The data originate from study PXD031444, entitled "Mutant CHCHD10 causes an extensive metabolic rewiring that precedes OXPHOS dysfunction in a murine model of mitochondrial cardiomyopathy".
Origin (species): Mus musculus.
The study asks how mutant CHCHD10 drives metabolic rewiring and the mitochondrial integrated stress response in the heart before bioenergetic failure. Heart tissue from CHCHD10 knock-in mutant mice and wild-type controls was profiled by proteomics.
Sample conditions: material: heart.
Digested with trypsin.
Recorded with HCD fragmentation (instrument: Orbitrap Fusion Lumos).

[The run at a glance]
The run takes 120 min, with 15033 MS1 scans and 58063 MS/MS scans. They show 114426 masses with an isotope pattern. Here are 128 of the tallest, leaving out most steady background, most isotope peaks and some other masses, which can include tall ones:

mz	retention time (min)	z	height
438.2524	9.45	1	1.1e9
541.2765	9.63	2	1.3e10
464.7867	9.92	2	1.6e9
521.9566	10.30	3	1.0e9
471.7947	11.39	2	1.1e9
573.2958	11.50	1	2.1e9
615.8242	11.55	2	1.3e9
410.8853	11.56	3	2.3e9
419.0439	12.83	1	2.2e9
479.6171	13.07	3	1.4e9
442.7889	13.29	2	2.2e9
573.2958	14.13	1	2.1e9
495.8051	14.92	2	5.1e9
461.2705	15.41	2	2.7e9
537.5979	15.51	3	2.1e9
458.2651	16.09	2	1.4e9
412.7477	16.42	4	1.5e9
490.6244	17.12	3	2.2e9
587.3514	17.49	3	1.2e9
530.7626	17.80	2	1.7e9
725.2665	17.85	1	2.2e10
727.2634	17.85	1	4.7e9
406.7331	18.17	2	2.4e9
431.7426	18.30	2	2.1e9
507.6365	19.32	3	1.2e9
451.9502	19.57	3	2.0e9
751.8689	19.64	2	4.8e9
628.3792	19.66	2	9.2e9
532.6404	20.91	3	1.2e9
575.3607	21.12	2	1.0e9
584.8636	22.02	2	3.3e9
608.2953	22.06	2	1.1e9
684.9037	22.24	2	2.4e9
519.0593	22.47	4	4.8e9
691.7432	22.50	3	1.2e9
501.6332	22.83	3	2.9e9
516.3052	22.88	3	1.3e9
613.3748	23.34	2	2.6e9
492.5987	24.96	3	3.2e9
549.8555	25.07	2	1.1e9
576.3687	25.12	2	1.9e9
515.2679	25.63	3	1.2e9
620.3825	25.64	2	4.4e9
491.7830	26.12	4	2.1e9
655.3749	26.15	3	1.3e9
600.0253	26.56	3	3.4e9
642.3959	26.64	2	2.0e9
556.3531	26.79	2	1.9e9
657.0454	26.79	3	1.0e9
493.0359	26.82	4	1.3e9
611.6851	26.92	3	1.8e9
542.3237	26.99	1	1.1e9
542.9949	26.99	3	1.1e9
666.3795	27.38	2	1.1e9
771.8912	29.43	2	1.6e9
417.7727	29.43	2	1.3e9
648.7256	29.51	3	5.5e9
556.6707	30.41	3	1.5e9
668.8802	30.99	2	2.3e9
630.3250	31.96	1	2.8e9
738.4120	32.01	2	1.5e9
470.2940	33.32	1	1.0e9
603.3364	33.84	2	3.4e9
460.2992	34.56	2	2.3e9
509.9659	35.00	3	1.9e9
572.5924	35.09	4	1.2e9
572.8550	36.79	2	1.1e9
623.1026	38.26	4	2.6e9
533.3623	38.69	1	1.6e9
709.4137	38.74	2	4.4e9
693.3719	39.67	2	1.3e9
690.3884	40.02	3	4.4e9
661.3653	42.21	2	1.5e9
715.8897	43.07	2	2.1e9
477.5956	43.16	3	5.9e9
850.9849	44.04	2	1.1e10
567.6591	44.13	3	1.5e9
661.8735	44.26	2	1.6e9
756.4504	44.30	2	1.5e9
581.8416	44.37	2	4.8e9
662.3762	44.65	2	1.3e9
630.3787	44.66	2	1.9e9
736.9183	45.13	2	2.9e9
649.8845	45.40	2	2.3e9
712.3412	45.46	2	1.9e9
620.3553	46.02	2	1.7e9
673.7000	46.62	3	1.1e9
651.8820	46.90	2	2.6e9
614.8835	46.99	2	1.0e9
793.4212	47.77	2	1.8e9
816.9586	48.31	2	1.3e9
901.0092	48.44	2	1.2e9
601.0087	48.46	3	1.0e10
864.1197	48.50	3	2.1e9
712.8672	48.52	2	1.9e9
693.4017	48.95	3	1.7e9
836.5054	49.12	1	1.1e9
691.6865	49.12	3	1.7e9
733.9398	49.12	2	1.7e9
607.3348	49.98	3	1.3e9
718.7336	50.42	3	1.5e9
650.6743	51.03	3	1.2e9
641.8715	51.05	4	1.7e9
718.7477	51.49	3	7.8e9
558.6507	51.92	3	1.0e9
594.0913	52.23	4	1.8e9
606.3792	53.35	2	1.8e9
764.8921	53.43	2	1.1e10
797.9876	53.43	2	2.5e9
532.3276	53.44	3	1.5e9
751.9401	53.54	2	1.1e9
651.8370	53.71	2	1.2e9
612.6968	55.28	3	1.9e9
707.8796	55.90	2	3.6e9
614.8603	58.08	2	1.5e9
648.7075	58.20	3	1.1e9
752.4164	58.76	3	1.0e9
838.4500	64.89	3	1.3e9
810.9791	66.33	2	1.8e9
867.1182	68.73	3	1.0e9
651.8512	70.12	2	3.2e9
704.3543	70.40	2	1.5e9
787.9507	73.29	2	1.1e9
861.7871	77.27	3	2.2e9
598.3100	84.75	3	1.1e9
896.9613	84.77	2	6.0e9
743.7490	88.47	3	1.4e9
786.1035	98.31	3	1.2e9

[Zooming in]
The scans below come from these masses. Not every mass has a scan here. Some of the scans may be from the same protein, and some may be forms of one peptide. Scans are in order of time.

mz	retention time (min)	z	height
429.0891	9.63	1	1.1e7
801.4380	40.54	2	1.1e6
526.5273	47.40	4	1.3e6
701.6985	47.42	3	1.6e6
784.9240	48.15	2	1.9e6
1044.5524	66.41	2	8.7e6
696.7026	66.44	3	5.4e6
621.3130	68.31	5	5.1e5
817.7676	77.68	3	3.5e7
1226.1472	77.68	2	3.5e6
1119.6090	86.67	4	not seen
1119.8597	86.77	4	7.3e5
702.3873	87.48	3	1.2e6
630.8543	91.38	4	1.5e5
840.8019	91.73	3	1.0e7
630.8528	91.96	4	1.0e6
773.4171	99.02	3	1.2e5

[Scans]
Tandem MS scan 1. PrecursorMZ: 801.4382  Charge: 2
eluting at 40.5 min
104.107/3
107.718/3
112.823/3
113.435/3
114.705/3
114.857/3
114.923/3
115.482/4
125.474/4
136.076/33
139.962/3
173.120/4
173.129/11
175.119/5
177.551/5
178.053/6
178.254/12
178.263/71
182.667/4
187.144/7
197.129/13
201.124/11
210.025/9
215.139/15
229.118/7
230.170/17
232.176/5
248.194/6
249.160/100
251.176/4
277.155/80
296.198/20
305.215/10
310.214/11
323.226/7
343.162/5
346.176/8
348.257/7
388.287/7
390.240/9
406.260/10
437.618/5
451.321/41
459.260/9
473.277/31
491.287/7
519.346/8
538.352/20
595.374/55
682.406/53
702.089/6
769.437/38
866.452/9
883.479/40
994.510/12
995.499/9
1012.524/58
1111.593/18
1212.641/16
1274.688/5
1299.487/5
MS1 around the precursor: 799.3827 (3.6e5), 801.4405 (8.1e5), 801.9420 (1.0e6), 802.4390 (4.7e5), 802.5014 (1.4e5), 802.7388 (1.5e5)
Sequence: YILTVENSSGSK(+304.21) (confidence 0.99)
Protein: Titin (Ttn, A2ASS6)
Ions assigned:
* 249.160 = a2
* 277.155 = b2
* 1012.524 = y7
* 595.374 = y3
* 682.406 = y4
* 451.321 = y1
* 883.479 = y6
* 769.437 = y5
* 136.076 = immonium Y
* 473.277 = b4-H2O
* 538.352 = y2
* 1111.593 = y8
* 1212.641 = y9
* 215.139 = int(LT)
* 197.129 = int(LT-H2O)
* 994.510 = y7-H2O
* 173.129 = int(TV-CO)
* 201.124 = int(TV)
* 305.215 = tag ion
* 390.240 = b3
* 995.499 = y7-NH3
* 866.452 = y6-NH3
* 187.144 = int(LT-CO)
* 491.287 = b4
* 229.118 = int(VE)
* 343.162 = int(VEN)

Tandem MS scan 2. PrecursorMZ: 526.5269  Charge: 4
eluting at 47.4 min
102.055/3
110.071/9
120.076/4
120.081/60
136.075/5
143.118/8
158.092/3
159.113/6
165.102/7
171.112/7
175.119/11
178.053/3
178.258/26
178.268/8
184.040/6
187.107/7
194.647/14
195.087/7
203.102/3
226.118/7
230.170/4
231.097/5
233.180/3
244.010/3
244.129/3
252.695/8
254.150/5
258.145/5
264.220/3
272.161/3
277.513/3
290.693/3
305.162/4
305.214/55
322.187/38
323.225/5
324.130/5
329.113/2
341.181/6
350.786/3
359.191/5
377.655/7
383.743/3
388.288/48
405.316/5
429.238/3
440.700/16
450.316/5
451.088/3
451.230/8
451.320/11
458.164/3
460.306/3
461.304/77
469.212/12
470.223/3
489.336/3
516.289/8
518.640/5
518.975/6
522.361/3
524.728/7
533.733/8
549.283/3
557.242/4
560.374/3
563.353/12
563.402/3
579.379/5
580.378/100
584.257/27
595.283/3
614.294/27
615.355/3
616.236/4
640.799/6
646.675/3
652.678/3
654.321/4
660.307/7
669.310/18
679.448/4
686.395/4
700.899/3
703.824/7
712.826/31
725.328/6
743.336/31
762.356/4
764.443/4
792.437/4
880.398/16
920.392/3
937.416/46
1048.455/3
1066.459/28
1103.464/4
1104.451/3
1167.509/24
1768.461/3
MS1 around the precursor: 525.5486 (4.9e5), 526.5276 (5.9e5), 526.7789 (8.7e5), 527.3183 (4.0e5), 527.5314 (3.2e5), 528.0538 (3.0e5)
Sequence: FK(+304.21)VSGLTEGHEYEFR (confidence 0.99)
Protein: Titin (Ttn, A2ASS6)
Ions assigned:
* 580.378 = b2
* 120.081 = immonium F
* 305.214 = tag ion
* 937.416 = y7
* 322.187 = y2
* 712.826 = y12^2
* 743.336 = y5
* 1066.459 = y8
* 584.257 = y9^2
* 614.294 = y4
* 1167.509 = y9
* 669.310 = y11^2
* 440.700 = y6^2
* 880.398 = y6
* 563.353 = b2-NH3
* 469.212 = y7^2
* 175.119 = y1
* 110.071 = immonium H
* 143.118 = int(GL-CO)
* 451.230 = y3
* 533.733 = y8^2
* 187.107 = int(VS)
* 171.112 = int(GL)
* 524.728 = y8-H2O^2
* 226.118 = y3^2
* 660.307 = y11-H2O^2
* 195.087 = int(GH)
* 703.824 = y12-H2O^2
* 640.799 = y10^2
* 159.113 = int(VS-CO)
* 725.328 = y5-H2O
* 324.130 = int(EGH)
* 258.145 = int(SGL)
* 254.150 = int(GLT-H2O)
* 359.191 = int(SGLT)
* 231.097 = int(TE)
* 136.075 = immonium Y
* 679.448 = b3
* 762.356 = y13^2
* 305.162 = y2-NH3
* 1048.455 = y8-H2O
* 203.102 = int(TE-CO)
* 102.055 = immonium E
* 920.392 = y7-NH3
* 652.678 = y14^3
* 383.743 = b4^2
* 272.161 = int(GLT)
* 290.693 = b2^2
* 244.129 = int(VSG)
* 158.092 = y1-NH3

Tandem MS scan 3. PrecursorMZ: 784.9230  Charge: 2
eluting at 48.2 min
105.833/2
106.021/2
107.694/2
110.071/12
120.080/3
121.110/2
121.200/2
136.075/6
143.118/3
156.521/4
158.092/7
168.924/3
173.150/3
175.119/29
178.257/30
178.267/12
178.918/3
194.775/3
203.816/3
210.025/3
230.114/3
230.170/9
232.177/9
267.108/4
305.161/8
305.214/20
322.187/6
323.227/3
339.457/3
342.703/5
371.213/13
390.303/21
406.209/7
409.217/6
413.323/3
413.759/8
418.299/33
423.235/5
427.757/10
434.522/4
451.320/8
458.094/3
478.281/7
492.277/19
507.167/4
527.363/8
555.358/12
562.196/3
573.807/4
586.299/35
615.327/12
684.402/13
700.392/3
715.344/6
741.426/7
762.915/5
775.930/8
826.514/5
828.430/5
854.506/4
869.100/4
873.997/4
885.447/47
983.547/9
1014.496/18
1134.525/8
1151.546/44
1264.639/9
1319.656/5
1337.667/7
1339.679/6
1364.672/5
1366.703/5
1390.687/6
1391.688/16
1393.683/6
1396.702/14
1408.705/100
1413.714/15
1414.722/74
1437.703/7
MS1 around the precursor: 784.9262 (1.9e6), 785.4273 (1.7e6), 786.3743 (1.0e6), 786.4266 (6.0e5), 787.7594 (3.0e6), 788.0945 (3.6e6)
Sequence: (+304.21)-LHEGIEYTFR (confidence 0.99)
Protein: Titin (Ttn, A2ASS6)
Ions assigned:
* 885.447 = y7
* 1151.546 = y9
* 586.299 = y4
* 418.299 = b1
* 175.119 = y1
* 390.303 = a1
* 305.214 = tag ion
* 492.277 = b6^2
* 1014.496 = y8
* 684.402 = b3
* 615.327 = b8-H2O^2
* 110.071 = immonium H
* 555.358 = b2
* 427.757 = b5^2
* 983.547 = b6
* 527.363 = a2
* 1134.525 = y9-NH3
* 305.161 = y2-NH3
* 406.209 = y3-NH3
* 741.426 = b4
* 158.092 = y1-NH3
* 322.187 = y2
* 715.344 = y5
* 136.075 = immonium Y
* 423.235 = y3
* 828.430 = y6
* 826.514 = a5
* 267.108 = int(HE)
* 573.807 = b7^2
* 854.506 = b5
* 120.080 = immonium F

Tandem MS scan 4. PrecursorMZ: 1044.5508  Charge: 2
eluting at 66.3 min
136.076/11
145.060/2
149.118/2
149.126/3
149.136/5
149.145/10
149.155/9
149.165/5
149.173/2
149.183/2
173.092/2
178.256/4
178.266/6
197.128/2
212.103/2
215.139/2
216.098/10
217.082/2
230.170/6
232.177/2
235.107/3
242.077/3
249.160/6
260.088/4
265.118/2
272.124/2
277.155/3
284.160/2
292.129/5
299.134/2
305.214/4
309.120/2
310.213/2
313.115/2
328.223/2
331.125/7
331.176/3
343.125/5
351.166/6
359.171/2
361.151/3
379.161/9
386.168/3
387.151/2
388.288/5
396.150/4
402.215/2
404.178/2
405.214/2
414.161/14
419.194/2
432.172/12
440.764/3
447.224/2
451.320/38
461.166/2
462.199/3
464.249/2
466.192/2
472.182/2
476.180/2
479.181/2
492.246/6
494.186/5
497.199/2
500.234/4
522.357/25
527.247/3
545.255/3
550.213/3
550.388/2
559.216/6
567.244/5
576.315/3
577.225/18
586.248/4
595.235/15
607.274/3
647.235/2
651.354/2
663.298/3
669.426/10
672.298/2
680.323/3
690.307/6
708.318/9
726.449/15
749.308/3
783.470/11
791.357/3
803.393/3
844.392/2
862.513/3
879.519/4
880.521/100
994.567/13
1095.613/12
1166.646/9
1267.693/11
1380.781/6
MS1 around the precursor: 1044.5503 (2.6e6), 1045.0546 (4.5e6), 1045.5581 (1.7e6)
Sequence: TDSGAYILTATNPGGFAK(+304.21) (confidence 0.99)
Protein: Titin (Ttn, A2ASS6)
Ions assigned:
* 880.521 = y6
* 451.320 = y1
* 522.357 = y2
* 577.225 = b6-H2O
* 726.449 = y4
* 595.235 = b6
* 414.161 = b5-H2O
* 994.567 = y7
* 1095.613 = y8
* 432.172 = b5
* 783.470 = y5
* 136.076 = immonium Y
* 1267.693 = y10
* 216.098 = int(TN)
* 669.426 = y3
* 708.318 = b7
* 379.161 = int(SGAY)
* 1166.646 = y9
* 331.125 = int(DSGA)
* 690.307 = b7-H2O
* 249.160 = int(YI-CO)
* 1380.781 = y11
* 567.244 = a6
* 343.125 = b4-H2O
* 292.129 = int(GAY)
* 305.214 = tag ion
* 260.088 = int(DSG)
* 277.155 = int(YI)
* 242.077 = int(DSG-H2O)
* 680.323 = a7
* 803.393 = b8-H2O
* 235.107 = int(AY)
* 215.139 = int(LT)
* 212.103 = int(NP)
* 405.214 = int(GAYI)
* 404.178 = a5
* 173.092 = int(TA)
* 310.213 = int(ILT-H2O)
* 359.171 = int(PGGF)
* 145.060 = int(SG)
* 328.223 = int(ILT)
* 217.082 = b2
* 197.128 = int(LT-H2O)

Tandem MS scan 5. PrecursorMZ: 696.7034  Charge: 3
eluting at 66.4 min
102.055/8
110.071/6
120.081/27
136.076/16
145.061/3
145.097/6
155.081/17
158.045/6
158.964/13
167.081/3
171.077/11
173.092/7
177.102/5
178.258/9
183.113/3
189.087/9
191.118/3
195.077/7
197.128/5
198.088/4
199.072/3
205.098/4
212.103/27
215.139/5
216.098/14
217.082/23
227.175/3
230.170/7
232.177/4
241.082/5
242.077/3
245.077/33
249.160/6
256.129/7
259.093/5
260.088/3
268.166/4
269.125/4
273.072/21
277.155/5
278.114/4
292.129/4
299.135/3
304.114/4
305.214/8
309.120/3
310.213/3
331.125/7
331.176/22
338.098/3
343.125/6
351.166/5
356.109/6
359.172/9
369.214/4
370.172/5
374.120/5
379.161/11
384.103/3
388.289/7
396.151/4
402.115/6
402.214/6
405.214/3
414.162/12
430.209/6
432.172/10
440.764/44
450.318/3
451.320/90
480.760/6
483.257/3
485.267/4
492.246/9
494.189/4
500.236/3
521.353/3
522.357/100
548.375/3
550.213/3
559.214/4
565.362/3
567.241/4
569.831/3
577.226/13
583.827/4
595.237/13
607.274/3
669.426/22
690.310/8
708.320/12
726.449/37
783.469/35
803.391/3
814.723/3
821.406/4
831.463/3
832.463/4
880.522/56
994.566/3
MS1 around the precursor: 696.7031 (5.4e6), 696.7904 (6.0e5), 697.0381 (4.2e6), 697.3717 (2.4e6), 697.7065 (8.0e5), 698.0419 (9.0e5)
The same neutral mass as scan 4, at another charge and at about the same time. Recurring here: scan 4's b7, y1, y2, y3, y4, y5, y6 and y7.
Sequence: TDSGAYILTATNPGGFAK(+304.21) (confidence 0.99)
Protein: Titin (Ttn, A2ASS6)
Ions assigned:
* 522.357 = y2
* 451.320 = y1
* 880.522 = y6
* 440.764 = y6^2
* 726.449 = y4
* 783.469 = y5
* 120.081 = immonium F
* 212.103 = int(NP)
* 217.082 = b2
* 669.426 = y3
* 155.081 = int(PG)
* 136.076 = immonium Y
* 216.098 = int(TN)
* 577.226 = b6-H2O
* 595.237 = b6
* 414.162 = b5-H2O
* 708.320 = b7
* 379.161 = int(SGAY)
* 432.172 = b5
* 359.172 = int(PGGF)
* 189.087 = a2
* 690.310 = b7-H2O
* 305.214 = tag ion
* 173.092 = int(TA)
* 331.125 = int(DSGA)
* 430.209 = int(PGGFA)
* 145.097 = int(TA-CO)
* 249.160 = int(YI-CO)
* 343.125 = b4-H2O
* 215.139 = int(LT)
* 277.155 = int(YI)
* 177.102 = int(GF-CO)
* 197.128 = int(LT-H2O)
* 370.172 = int(TNPG)
* 567.241 = a6
* 583.827 = y9^2
* 821.406 = b8
* 292.129 = int(GAY)
* 269.125 = int(NPG)
* 205.098 = int(GF)
* 198.088 = int(TN-H2O)
* 304.114 = b3
* 145.061 = int(SG)
* 199.072 = b2-H2O
* 242.077 = int(DSG-H2O)
* 260.088 = int(DSG)
* 803.391 = b8-H2O
* 227.175 = int(IL)
* 405.214 = int(GAYI)
* 994.566 = y7

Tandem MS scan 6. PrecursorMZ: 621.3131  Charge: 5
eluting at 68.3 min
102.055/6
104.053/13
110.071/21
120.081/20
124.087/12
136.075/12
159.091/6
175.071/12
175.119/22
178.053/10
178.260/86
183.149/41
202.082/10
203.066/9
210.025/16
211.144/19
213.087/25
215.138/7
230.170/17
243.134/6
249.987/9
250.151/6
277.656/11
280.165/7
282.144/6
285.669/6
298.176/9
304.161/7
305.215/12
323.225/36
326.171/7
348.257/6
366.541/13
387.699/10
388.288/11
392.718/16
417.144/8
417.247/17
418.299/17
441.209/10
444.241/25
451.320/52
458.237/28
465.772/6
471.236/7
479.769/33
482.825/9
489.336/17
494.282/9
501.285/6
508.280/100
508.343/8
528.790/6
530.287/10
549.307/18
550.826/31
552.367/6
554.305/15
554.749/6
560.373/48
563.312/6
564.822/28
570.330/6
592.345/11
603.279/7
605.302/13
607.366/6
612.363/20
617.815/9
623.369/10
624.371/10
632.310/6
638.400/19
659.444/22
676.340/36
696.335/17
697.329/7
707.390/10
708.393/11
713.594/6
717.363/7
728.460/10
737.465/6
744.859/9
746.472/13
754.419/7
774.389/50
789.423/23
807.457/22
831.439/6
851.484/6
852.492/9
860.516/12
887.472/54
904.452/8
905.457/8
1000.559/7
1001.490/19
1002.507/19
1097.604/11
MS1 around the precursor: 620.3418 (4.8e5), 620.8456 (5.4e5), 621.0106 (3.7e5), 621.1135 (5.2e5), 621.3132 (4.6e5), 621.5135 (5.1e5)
Sequence: (+304.21)-DSMTISWHEPLSDGGSPILGYHIER as its M+1 isotope (confidence 0.90)
Protein: Titin (Ttn, A2ASS6)
Ions assigned:
* 887.472 = y7
* 774.389 = y6
* 444.241 = y7^2
* 175.119 = y1
* 110.071 = immonium H
* 549.307 = y9^2
* 696.335 = b9^2
* 417.247 = y3
* 554.305 = y4
* 366.541 = y9^3
* 104.053 = immonium M
* 305.215 = tag ion
* 136.075 = immonium Y
* 277.656 = y4^2
* 1097.604 = y9
* 387.699 = y6^2
* 202.082 = int(GGS)
* 298.176 = int(PLS)
* 744.859 = b10^2
* 304.161 = y2
* 1000.559 = y8
* 280.165 = int(PLS-H2O)
* 717.363 = y5
* 471.236 = int(LGYH)
* 159.091 = immonium W
* 102.055 = immonium E

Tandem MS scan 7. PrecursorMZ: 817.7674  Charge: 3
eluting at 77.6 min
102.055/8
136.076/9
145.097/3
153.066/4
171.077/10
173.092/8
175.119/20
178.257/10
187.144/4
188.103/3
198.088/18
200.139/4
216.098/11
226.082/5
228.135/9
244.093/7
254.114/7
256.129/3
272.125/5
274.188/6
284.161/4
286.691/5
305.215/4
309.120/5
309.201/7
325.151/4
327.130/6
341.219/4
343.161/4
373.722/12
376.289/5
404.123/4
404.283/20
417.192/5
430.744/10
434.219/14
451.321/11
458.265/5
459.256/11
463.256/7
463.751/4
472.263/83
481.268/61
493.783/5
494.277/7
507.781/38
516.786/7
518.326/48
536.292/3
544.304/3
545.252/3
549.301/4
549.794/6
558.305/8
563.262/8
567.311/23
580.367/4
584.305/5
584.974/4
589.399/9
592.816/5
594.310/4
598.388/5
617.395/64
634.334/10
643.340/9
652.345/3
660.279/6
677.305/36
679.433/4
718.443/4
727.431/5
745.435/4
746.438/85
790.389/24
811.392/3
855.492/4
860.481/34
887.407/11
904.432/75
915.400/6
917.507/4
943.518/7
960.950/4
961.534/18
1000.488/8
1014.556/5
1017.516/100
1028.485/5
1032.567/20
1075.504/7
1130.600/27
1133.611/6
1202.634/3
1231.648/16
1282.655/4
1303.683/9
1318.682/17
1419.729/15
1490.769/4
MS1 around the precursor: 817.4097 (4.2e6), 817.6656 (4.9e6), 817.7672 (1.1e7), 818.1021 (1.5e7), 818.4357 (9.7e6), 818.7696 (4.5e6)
Sequence: (+304.21)-VNVENTATSTILNINEC(+57.02)VR (confidence 0.99)
Protein: Titin (Ttn, A2ASS6)
Ions assigned:
* 1017.516 = y8
* 746.438 = b4
* 904.432 = y7
* 617.395 = b3
* 518.326 = b2
* 677.305 = y5
* 860.481 = b5
* 1130.600 = y9
* 790.389 = y6
* 404.283 = b1
* 175.119 = y1
* 1032.567 = b7
* 961.534 = b6
* 198.088 = int(NT-H2O)
* 1318.682 = y11
* 1231.648 = y10
* 1419.729 = y12
* 434.219 = y3
* 216.098 = int(NT)
* 887.407 = y7-NH3
* 1303.683 = b10-H2O
* 228.135 = int(LN)
* 589.399 = a3
* 173.092 = int(TA)
* 563.262 = y4
* 102.055 = immonium E
* 1000.488 = y8-NH3
* 244.093 = int(EN)
* 943.518 = b6-H2O
* 660.279 = y5-NH3
* 1133.611 = b8
* 274.188 = y2
* 417.192 = y3-NH3
* 226.082 = int(EN-H2O)
* 1014.556 = b7-H2O
* 376.289 = a1
* 305.215 = tag ion
* 325.151 = int(NVE-H2O)
* 718.443 = a4
* 343.161 = int(NVE)
* 404.123 = int(NEC(+57.02))
* 200.139 = int(LN-CO)
* 341.219 = int(ILN)
* 1490.769 = y13
* 145.097 = int(TA-CO)
* 545.252 = y4-H2O
* 188.103 = int(NT-CO)
* 1202.634 = b9-H2O

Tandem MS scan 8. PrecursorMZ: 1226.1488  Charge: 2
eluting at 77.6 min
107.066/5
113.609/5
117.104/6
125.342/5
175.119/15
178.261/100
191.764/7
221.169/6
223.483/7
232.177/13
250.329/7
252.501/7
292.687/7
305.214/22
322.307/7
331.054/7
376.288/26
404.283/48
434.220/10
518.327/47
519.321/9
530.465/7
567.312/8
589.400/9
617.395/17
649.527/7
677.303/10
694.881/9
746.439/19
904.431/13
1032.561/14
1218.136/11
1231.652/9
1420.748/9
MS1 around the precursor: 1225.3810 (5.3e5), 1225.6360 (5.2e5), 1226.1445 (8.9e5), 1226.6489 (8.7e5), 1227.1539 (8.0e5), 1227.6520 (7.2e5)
The same neutral mass as scan 7, in a different charge state and at about the same time. The peaks in common include scan 7's b3, b4, b7, y1, y3, y5, y7 and y10.
Sequence: (+304.21)-VNVENTATSTILNINEC(+57.02)VR (confidence 0.99)
Protein: Titin (Ttn, A2ASS6)
Ions assigned:
* 404.283 = b1
* 518.327 = b2
* 376.288 = a1
* 305.214 = tag ion
* 746.439 = b4
* 617.395 = b3
* 175.119 = y1
* 1032.561 = b7
* 904.431 = y7
* 677.303 = y5
* 434.220 = y3
* 1231.652 = y10
* 589.400 = a3

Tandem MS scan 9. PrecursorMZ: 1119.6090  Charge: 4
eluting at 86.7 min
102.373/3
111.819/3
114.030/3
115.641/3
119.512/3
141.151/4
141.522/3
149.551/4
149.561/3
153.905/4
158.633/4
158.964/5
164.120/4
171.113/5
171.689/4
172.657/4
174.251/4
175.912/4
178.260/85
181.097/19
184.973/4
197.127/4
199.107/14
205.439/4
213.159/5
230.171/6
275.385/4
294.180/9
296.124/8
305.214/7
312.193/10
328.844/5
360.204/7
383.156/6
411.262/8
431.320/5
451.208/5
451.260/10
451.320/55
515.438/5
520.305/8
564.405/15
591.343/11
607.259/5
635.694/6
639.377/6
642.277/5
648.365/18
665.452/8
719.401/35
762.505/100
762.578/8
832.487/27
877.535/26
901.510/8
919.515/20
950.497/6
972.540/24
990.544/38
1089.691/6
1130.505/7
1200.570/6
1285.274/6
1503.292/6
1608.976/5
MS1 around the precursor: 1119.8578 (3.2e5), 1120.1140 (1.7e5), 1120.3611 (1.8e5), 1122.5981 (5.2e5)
Sequence: (+304.21)-NTAGAISAPSESTGTIIC(+57.02)K(+304.21)DEYEAPTIVLDPTIK(+304.21) (confidence 0.90)
Protein: Titin (Ttn, A2ASS6)
Ions assigned:
* 762.505 = y4
* 451.320 = y1
* 719.401 = b5
* 832.487 = b6
* 877.535 = y5
* 972.540 = b8-H2O
* 919.515 = b7
* 181.097 = int(PT-H2O)
* 648.365 = b4
* 564.405 = y2
* 199.107 = int(PT)
* 591.343 = b3
* 312.193 = int(PTI)
* 294.180 = int(PTI-H2O)
* 665.452 = y3
* 901.510 = b7-H2O
* 520.305 = b2
* 411.262 = int(PTIV)
* 305.214 = tag ion
* 1089.691 = y7
* 639.377 = int(PTIVLD)
* 171.113 = int(PT-CO)
* 213.159 = int(IV)

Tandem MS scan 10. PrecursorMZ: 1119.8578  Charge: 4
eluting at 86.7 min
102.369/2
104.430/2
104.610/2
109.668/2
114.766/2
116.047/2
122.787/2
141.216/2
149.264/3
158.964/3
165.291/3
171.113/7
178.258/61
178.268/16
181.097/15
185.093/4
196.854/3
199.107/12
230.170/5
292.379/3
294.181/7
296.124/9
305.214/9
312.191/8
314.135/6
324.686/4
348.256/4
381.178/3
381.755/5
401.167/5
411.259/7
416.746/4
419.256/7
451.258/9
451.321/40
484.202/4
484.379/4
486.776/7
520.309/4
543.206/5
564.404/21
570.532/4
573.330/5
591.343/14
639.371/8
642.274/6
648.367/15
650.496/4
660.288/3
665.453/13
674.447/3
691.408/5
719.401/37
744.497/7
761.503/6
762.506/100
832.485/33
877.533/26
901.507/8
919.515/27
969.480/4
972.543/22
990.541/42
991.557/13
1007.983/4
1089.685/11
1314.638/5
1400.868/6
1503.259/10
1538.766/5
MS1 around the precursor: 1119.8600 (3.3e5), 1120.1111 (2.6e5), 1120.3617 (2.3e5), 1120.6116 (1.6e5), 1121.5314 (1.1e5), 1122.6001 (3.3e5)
Sequence: (+304.21)-NTAGAISAPSESTGTIIC(+57.02)K(+304.21)DEYEAPTIVLDPTIK(+304.21) as its M+1 isotope (confidence 0.90)
Protein: Titin (Ttn, A2ASS6)
Ions assigned:
* 762.506 = y4
* 451.321 = y1
* 719.401 = b5
* 832.485 = b6
* 919.515 = b7
* 877.533 = y5
* 972.543 = b8-H2O
* 564.404 = y2
* 648.367 = b4
* 181.097 = int(PT-H2O)
* 591.343 = b3
* 665.453 = y3
* 199.107 = int(PT)
* 1089.685 = y7
* 296.124 = int(PSE-H2O)
* 305.214 = tag ion
* 901.507 = b7-H2O
* 312.191 = int(PTI)
* 639.371 = int(PTIVLD)
* 294.181 = int(PTI-H2O)
* 419.256 = b1
* 171.113 = int(PT-CO)
* 411.259 = int(PTIV)
* 744.497 = y4-H2O
* 1400.868 = y10
* 314.135 = int(PSE)
* 381.755 = y4^2
* 401.167 = int(PSES)
* 691.408 = a5
* 573.330 = b3-H2O
* 185.093 = int(PS)
* 520.309 = b2

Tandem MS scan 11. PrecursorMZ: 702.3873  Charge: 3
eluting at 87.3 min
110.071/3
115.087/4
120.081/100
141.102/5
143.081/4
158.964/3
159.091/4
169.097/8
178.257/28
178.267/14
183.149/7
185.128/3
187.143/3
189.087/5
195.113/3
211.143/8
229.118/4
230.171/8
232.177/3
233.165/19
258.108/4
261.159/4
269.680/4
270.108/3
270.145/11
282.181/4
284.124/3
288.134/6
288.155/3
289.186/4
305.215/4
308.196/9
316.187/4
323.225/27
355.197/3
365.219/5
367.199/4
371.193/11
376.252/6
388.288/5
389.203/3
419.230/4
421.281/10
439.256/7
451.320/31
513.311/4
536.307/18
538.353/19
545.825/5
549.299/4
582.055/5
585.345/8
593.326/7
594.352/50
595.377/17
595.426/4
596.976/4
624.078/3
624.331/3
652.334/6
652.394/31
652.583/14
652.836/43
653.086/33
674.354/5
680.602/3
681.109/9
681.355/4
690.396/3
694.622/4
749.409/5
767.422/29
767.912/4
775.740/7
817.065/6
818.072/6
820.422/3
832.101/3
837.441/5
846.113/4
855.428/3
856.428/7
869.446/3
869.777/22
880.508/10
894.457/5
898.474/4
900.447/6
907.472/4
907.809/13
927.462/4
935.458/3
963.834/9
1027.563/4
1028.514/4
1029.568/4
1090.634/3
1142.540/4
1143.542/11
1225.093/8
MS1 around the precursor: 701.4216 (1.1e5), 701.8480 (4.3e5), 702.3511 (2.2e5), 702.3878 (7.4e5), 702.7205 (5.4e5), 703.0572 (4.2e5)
Sequence: TSVTLTWEPPLLDGGSK(+304.21) (confidence 0.99)
Protein: Titin (Ttn, A2ASS6)
Ions assigned:
* 594.352 = y9^2
* 451.320 = y1
* 652.394 = y4
* 767.422 = y5
* 538.353 = y2
* 536.307 = int(PPLLD)
* 595.377 = y3
* 270.145 = b3-H2O
* 371.193 = b4-H2O
* 421.281 = int(PPLL)
* 880.508 = y6
* 308.196 = int(PPL)
* 585.345 = y9-H2O^2
* 593.326 = int(PPLLDG)
* 439.256 = int(PLLD)
* 900.447 = b8-H2O
* 189.087 = b2
* 545.825 = y8^2
* 749.409 = y5-H2O
* 269.680 = y2^2
* 159.091 = immonium W
* 316.187 = int(TLT)
* 305.215 = tag ion
* 289.186 = y3-H2O^2
* 1090.634 = y8
* 288.155 = b3
* 389.203 = b4

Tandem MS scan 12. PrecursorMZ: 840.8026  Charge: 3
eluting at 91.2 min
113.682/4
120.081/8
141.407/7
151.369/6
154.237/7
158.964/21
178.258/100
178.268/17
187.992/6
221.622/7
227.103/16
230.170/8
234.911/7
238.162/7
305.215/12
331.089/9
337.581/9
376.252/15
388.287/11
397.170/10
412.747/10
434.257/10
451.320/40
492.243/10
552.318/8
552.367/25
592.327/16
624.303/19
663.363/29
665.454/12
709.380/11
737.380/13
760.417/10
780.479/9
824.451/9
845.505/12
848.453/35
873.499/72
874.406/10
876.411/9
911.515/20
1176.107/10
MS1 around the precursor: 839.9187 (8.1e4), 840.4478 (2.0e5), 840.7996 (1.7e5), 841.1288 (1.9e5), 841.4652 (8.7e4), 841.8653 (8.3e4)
Sequence: (+304.21)-ASEAPLPPDSLNIMDITK(+304.21) (confidence 0.99)
Protein: Titin (Ttn, A2ASS6)
Ions assigned:
* 873.499 = b6
* 451.320 = y1
* 663.363 = b4
* 552.367 = y2
* 911.515 = y5
* 624.303 = int(PPDSLN)
* 592.327 = b3
* 376.252 = b1
* 665.454 = y3
* 305.215 = tag ion
* 845.505 = a6
* 760.417 = b5
* 397.170 = int(PPDS)
* 780.479 = y4
* 824.451 = y12^2

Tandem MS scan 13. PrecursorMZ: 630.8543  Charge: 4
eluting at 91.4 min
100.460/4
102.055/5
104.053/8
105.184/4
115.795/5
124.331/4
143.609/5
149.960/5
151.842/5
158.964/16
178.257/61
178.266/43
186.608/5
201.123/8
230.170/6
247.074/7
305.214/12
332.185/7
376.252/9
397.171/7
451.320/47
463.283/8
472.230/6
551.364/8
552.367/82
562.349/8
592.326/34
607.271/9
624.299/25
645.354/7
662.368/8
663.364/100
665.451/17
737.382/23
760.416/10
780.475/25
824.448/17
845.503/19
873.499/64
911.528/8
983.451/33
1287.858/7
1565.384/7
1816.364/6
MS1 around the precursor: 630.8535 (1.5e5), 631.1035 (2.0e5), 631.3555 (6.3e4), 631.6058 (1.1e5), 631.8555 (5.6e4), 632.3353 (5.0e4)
Same neutral mass as scan 12, at another charge and at about the same time. Recurring here: scan 12's b4, b5, b6, y1, y2, y3, y4 and y12^2.
Sequence: (+304.21)-ASEAPLPPDSLNIMDITK(+304.21) (confidence 0.99)
Protein: Titin (Ttn, A2ASS6)
Ions assigned:
* 663.364 = b4
* 552.367 = y2
* 873.499 = b6
* 451.320 = y1
* 592.326 = b3
* 624.299 = int(PPDSLN)
* 780.475 = y4
* 845.503 = a6
* 824.448 = y12^2
* 665.451 = y3
* 305.214 = tag ion
* 760.416 = b5
* 376.252 = b1
* 463.283 = b2
* 201.123 = int(SL)
* 104.053 = immonium M
* 645.354 = b4-H2O
* 247.074 = int(MD)
* 397.171 = int(PPDS)
* 102.055 = immonium E

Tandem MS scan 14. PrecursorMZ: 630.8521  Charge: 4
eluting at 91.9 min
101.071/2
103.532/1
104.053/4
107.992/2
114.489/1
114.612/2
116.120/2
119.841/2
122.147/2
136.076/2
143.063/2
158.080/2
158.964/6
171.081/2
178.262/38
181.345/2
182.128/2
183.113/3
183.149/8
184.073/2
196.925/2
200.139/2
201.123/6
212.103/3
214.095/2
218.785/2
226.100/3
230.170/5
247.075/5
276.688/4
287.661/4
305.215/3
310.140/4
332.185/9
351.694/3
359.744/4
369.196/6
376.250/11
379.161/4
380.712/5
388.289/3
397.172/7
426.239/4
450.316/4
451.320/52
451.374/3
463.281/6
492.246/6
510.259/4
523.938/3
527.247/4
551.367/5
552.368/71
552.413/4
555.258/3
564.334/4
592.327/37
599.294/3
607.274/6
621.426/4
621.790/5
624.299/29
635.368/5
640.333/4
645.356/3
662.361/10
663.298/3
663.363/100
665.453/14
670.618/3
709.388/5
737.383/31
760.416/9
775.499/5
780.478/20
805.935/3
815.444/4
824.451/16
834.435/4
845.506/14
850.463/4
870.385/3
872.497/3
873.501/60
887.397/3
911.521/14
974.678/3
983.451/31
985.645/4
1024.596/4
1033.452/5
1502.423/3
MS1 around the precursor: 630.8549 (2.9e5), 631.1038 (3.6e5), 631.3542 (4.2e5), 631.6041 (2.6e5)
Same neutral mass as scan 12, in a different charge state. The peaks in common include that scan's b5, b6, y1, y2, y3, y4, y5 and y12^2.
Sequence: (+304.21)-ASEAPLPPDSLNIMDITK(+304.21) (confidence 0.99)
Protein: Titin (Ttn, A2ASS6)
Ions assigned:
* 663.363 = b4
* 552.368 = y2
* 873.501 = b6
* 451.320 = y1
* 592.327 = b3
* 624.299 = int(PPDSLN)
* 780.478 = y4
* 824.451 = y12^2
* 845.506 = a6
* 911.521 = y5
* 665.453 = y3
* 376.250 = b1
* 760.416 = b5
* 397.172 = int(PPDS)
* 201.123 = int(SL)
* 463.281 = b2
* 635.368 = a4
* 247.075 = int(MD)
* 276.688 = y2^2
* 104.053 = immonium M
* 310.140 = int(PPD)
* 1024.596 = y6
* 510.259 = int(PPDSL)
* 640.333 = int(PDSLNI)
* 564.334 = a3
* 527.247 = int(PDSLN)
* 815.444 = y12-H2O^2
* 305.215 = tag ion
* 645.356 = b4-H2O
* 183.113 = int(SL-H2O)

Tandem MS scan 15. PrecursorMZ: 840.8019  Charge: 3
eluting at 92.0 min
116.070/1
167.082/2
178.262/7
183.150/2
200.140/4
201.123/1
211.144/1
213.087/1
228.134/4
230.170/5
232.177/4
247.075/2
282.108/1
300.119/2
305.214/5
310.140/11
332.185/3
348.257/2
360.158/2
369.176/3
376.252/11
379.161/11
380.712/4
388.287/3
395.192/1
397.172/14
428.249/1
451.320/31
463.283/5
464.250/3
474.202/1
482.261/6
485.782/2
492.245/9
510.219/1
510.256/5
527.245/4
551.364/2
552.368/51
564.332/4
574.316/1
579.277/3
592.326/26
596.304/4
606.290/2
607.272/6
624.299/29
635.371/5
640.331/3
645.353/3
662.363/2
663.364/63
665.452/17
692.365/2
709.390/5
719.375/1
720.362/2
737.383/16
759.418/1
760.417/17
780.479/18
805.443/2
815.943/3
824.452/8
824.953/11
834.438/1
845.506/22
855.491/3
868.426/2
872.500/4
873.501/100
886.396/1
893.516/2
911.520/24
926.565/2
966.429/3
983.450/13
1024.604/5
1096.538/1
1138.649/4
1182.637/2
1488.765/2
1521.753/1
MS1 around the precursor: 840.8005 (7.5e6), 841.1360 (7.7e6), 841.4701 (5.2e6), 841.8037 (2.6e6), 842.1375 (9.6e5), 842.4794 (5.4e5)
The same precursor as scan 12. Shared peaks include scan 12's b5, b6, y1, y2, y3, y4, y5 and y12^2.
Sequence: (+304.21)-ASEAPLPPDSLNIMDITK(+304.21) (confidence 0.99)
Protein: Titin (Ttn, A2ASS6)
Ions assigned:
* 873.501 = b6
* 663.364 = b4
* 552.368 = y2
* 451.320 = y1
* 624.299 = int(PPDSLN)
* 592.326 = b3
* 911.520 = y5
* 845.506 = a6
* 780.479 = y4
* 760.417 = b5
* 665.452 = y3
* 397.172 = int(PPDS)
* 310.140 = int(PPD)
* 376.252 = b1
* 824.953 = y12^2+i
* 824.452 = y12^2
* 635.371 = a4
* 463.283 = b2
* 305.214 = tag ion
* 510.256 = int(PPDSL)
* 1024.604 = y6
* 200.140 = int(LN-CO)
* 228.134 = int(LN)
* 564.332 = a3
* 527.245 = int(PDSLN)
* 1138.649 = y7
* 815.943 = y12-NH3^2
* 855.491 = b6-H2O
* 645.353 = b4-H2O
* 640.331 = int(PDSLNI)
* 300.119 = int(PDS)
* 183.150 = int(PL-CO)
* 348.257 = a1
* 893.516 = y5-H2O
* 1182.637 = b9
* 360.158 = int(IMD)
* 247.075 = int(MD)
* 211.144 = int(PL)
* 282.108 = int(PDS-H2O)
* 428.249 = int(SLNI)
* 574.316 = b3-H2O
* 474.202 = int(NIMD)
* 201.123 = int(SL)
* 213.087 = int(PD)

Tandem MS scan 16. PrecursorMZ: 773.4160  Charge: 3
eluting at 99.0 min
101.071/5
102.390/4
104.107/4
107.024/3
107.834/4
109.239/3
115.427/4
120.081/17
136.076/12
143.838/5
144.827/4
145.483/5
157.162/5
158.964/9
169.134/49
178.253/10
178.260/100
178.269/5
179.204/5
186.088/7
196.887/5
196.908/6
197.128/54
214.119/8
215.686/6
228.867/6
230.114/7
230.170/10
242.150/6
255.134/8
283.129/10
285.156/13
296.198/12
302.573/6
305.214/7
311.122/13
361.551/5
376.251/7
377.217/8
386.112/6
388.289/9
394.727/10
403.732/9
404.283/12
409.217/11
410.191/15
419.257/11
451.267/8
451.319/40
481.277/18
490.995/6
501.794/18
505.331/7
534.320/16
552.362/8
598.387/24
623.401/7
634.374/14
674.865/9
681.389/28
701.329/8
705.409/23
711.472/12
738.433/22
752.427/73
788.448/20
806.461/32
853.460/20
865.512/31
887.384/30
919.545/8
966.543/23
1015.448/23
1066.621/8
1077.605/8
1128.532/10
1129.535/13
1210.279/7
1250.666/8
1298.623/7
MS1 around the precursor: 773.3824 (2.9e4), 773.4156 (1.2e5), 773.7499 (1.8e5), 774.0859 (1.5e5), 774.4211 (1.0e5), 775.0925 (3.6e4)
Sequence: (+304.21)-VTEATITGLIQGEEYSFR (confidence 0.99)
Protein: Titin (Ttn, A2ASS6)
Ions assigned:
* 806.461 = b5
* 887.384 = y7
* 1015.448 = y8
* 705.409 = b4
* 788.448 = b5-H2O
* 120.081 = immonium F
* 634.374 = b3
* 1129.535 = y9+i
* 404.283 = b1
* 136.076 = immonium Y
* 409.217 = y3
* 1128.532 = y9
* 919.545 = b6
* 701.329 = y5
* 1077.605 = b8
* 1298.623 = y11
* 505.331 = b2
* 305.214 = tag ion
* 101.071 = immonium Q

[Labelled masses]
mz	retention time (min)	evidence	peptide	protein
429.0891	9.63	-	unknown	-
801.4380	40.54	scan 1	YILTVENSSGSK(+304.21)	Ttn
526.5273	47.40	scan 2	FK(+304.21)VSGLTEGHEYEFR	Ttn
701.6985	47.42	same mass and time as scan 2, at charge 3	FK(+304.21)VSGLTEGHEYEFR	Ttn
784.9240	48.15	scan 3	(+304.21)-LHEGIEYTFR	Ttn
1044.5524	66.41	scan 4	TDSGAYILTATNPGGFAK(+304.21)	Ttn
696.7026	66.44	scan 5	TDSGAYILTATNPGGFAK(+304.21)	Ttn
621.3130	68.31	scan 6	(+304.21)-DSMTISWHEPLSDGGSPILGYHIER as its M+1 isotope	Ttn
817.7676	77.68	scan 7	(+304.21)-VNVENTATSTILNINEC(+57.02)VR	Ttn
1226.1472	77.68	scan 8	(+304.21)-VNVENTATSTILNINEC(+57.02)VR	Ttn
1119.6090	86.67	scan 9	(+304.21)-NTAGAISAPSESTGTIIC(+57.02)K(+304.21)DEYEAPTIVLDPTIK(+304.21)	Ttn
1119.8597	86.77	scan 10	(+304.21)-NTAGAISAPSESTGTIIC(+57.02)K(+304.21)DEYEAPTIVLDPTIK(+304.21) as its M+1 isotope	Ttn
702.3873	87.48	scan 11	TSVTLTWEPPLLDGGSK(+304.21)	Ttn
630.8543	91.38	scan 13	(+304.21)-ASEAPLPPDSLNIMDITK(+304.21)	Ttn
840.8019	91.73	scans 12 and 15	(+304.21)-ASEAPLPPDSLNIMDITK(+304.21)	Ttn
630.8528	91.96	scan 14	(+304.21)-ASEAPLPPDSLNIMDITK(+304.21)	Ttn
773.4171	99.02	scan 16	(+304.21)-VTEATITGLIQGEEYSFR	Ttn

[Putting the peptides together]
- Scans 1, 2, 3, 4, 5, 6, 7, 8, 9, 10, 11, 12, 13, 14, 15 and 16: 10 peptides of Titin (Ttn, A2ASS6). These scans cover residues 21929-21938, 22141-22174, 22750-22767, 22901-22919, 23062-23086, 23316-23333, 23503-23517, 23718-23729, 23755-23771 and 23892-23909 of its 35213 residues.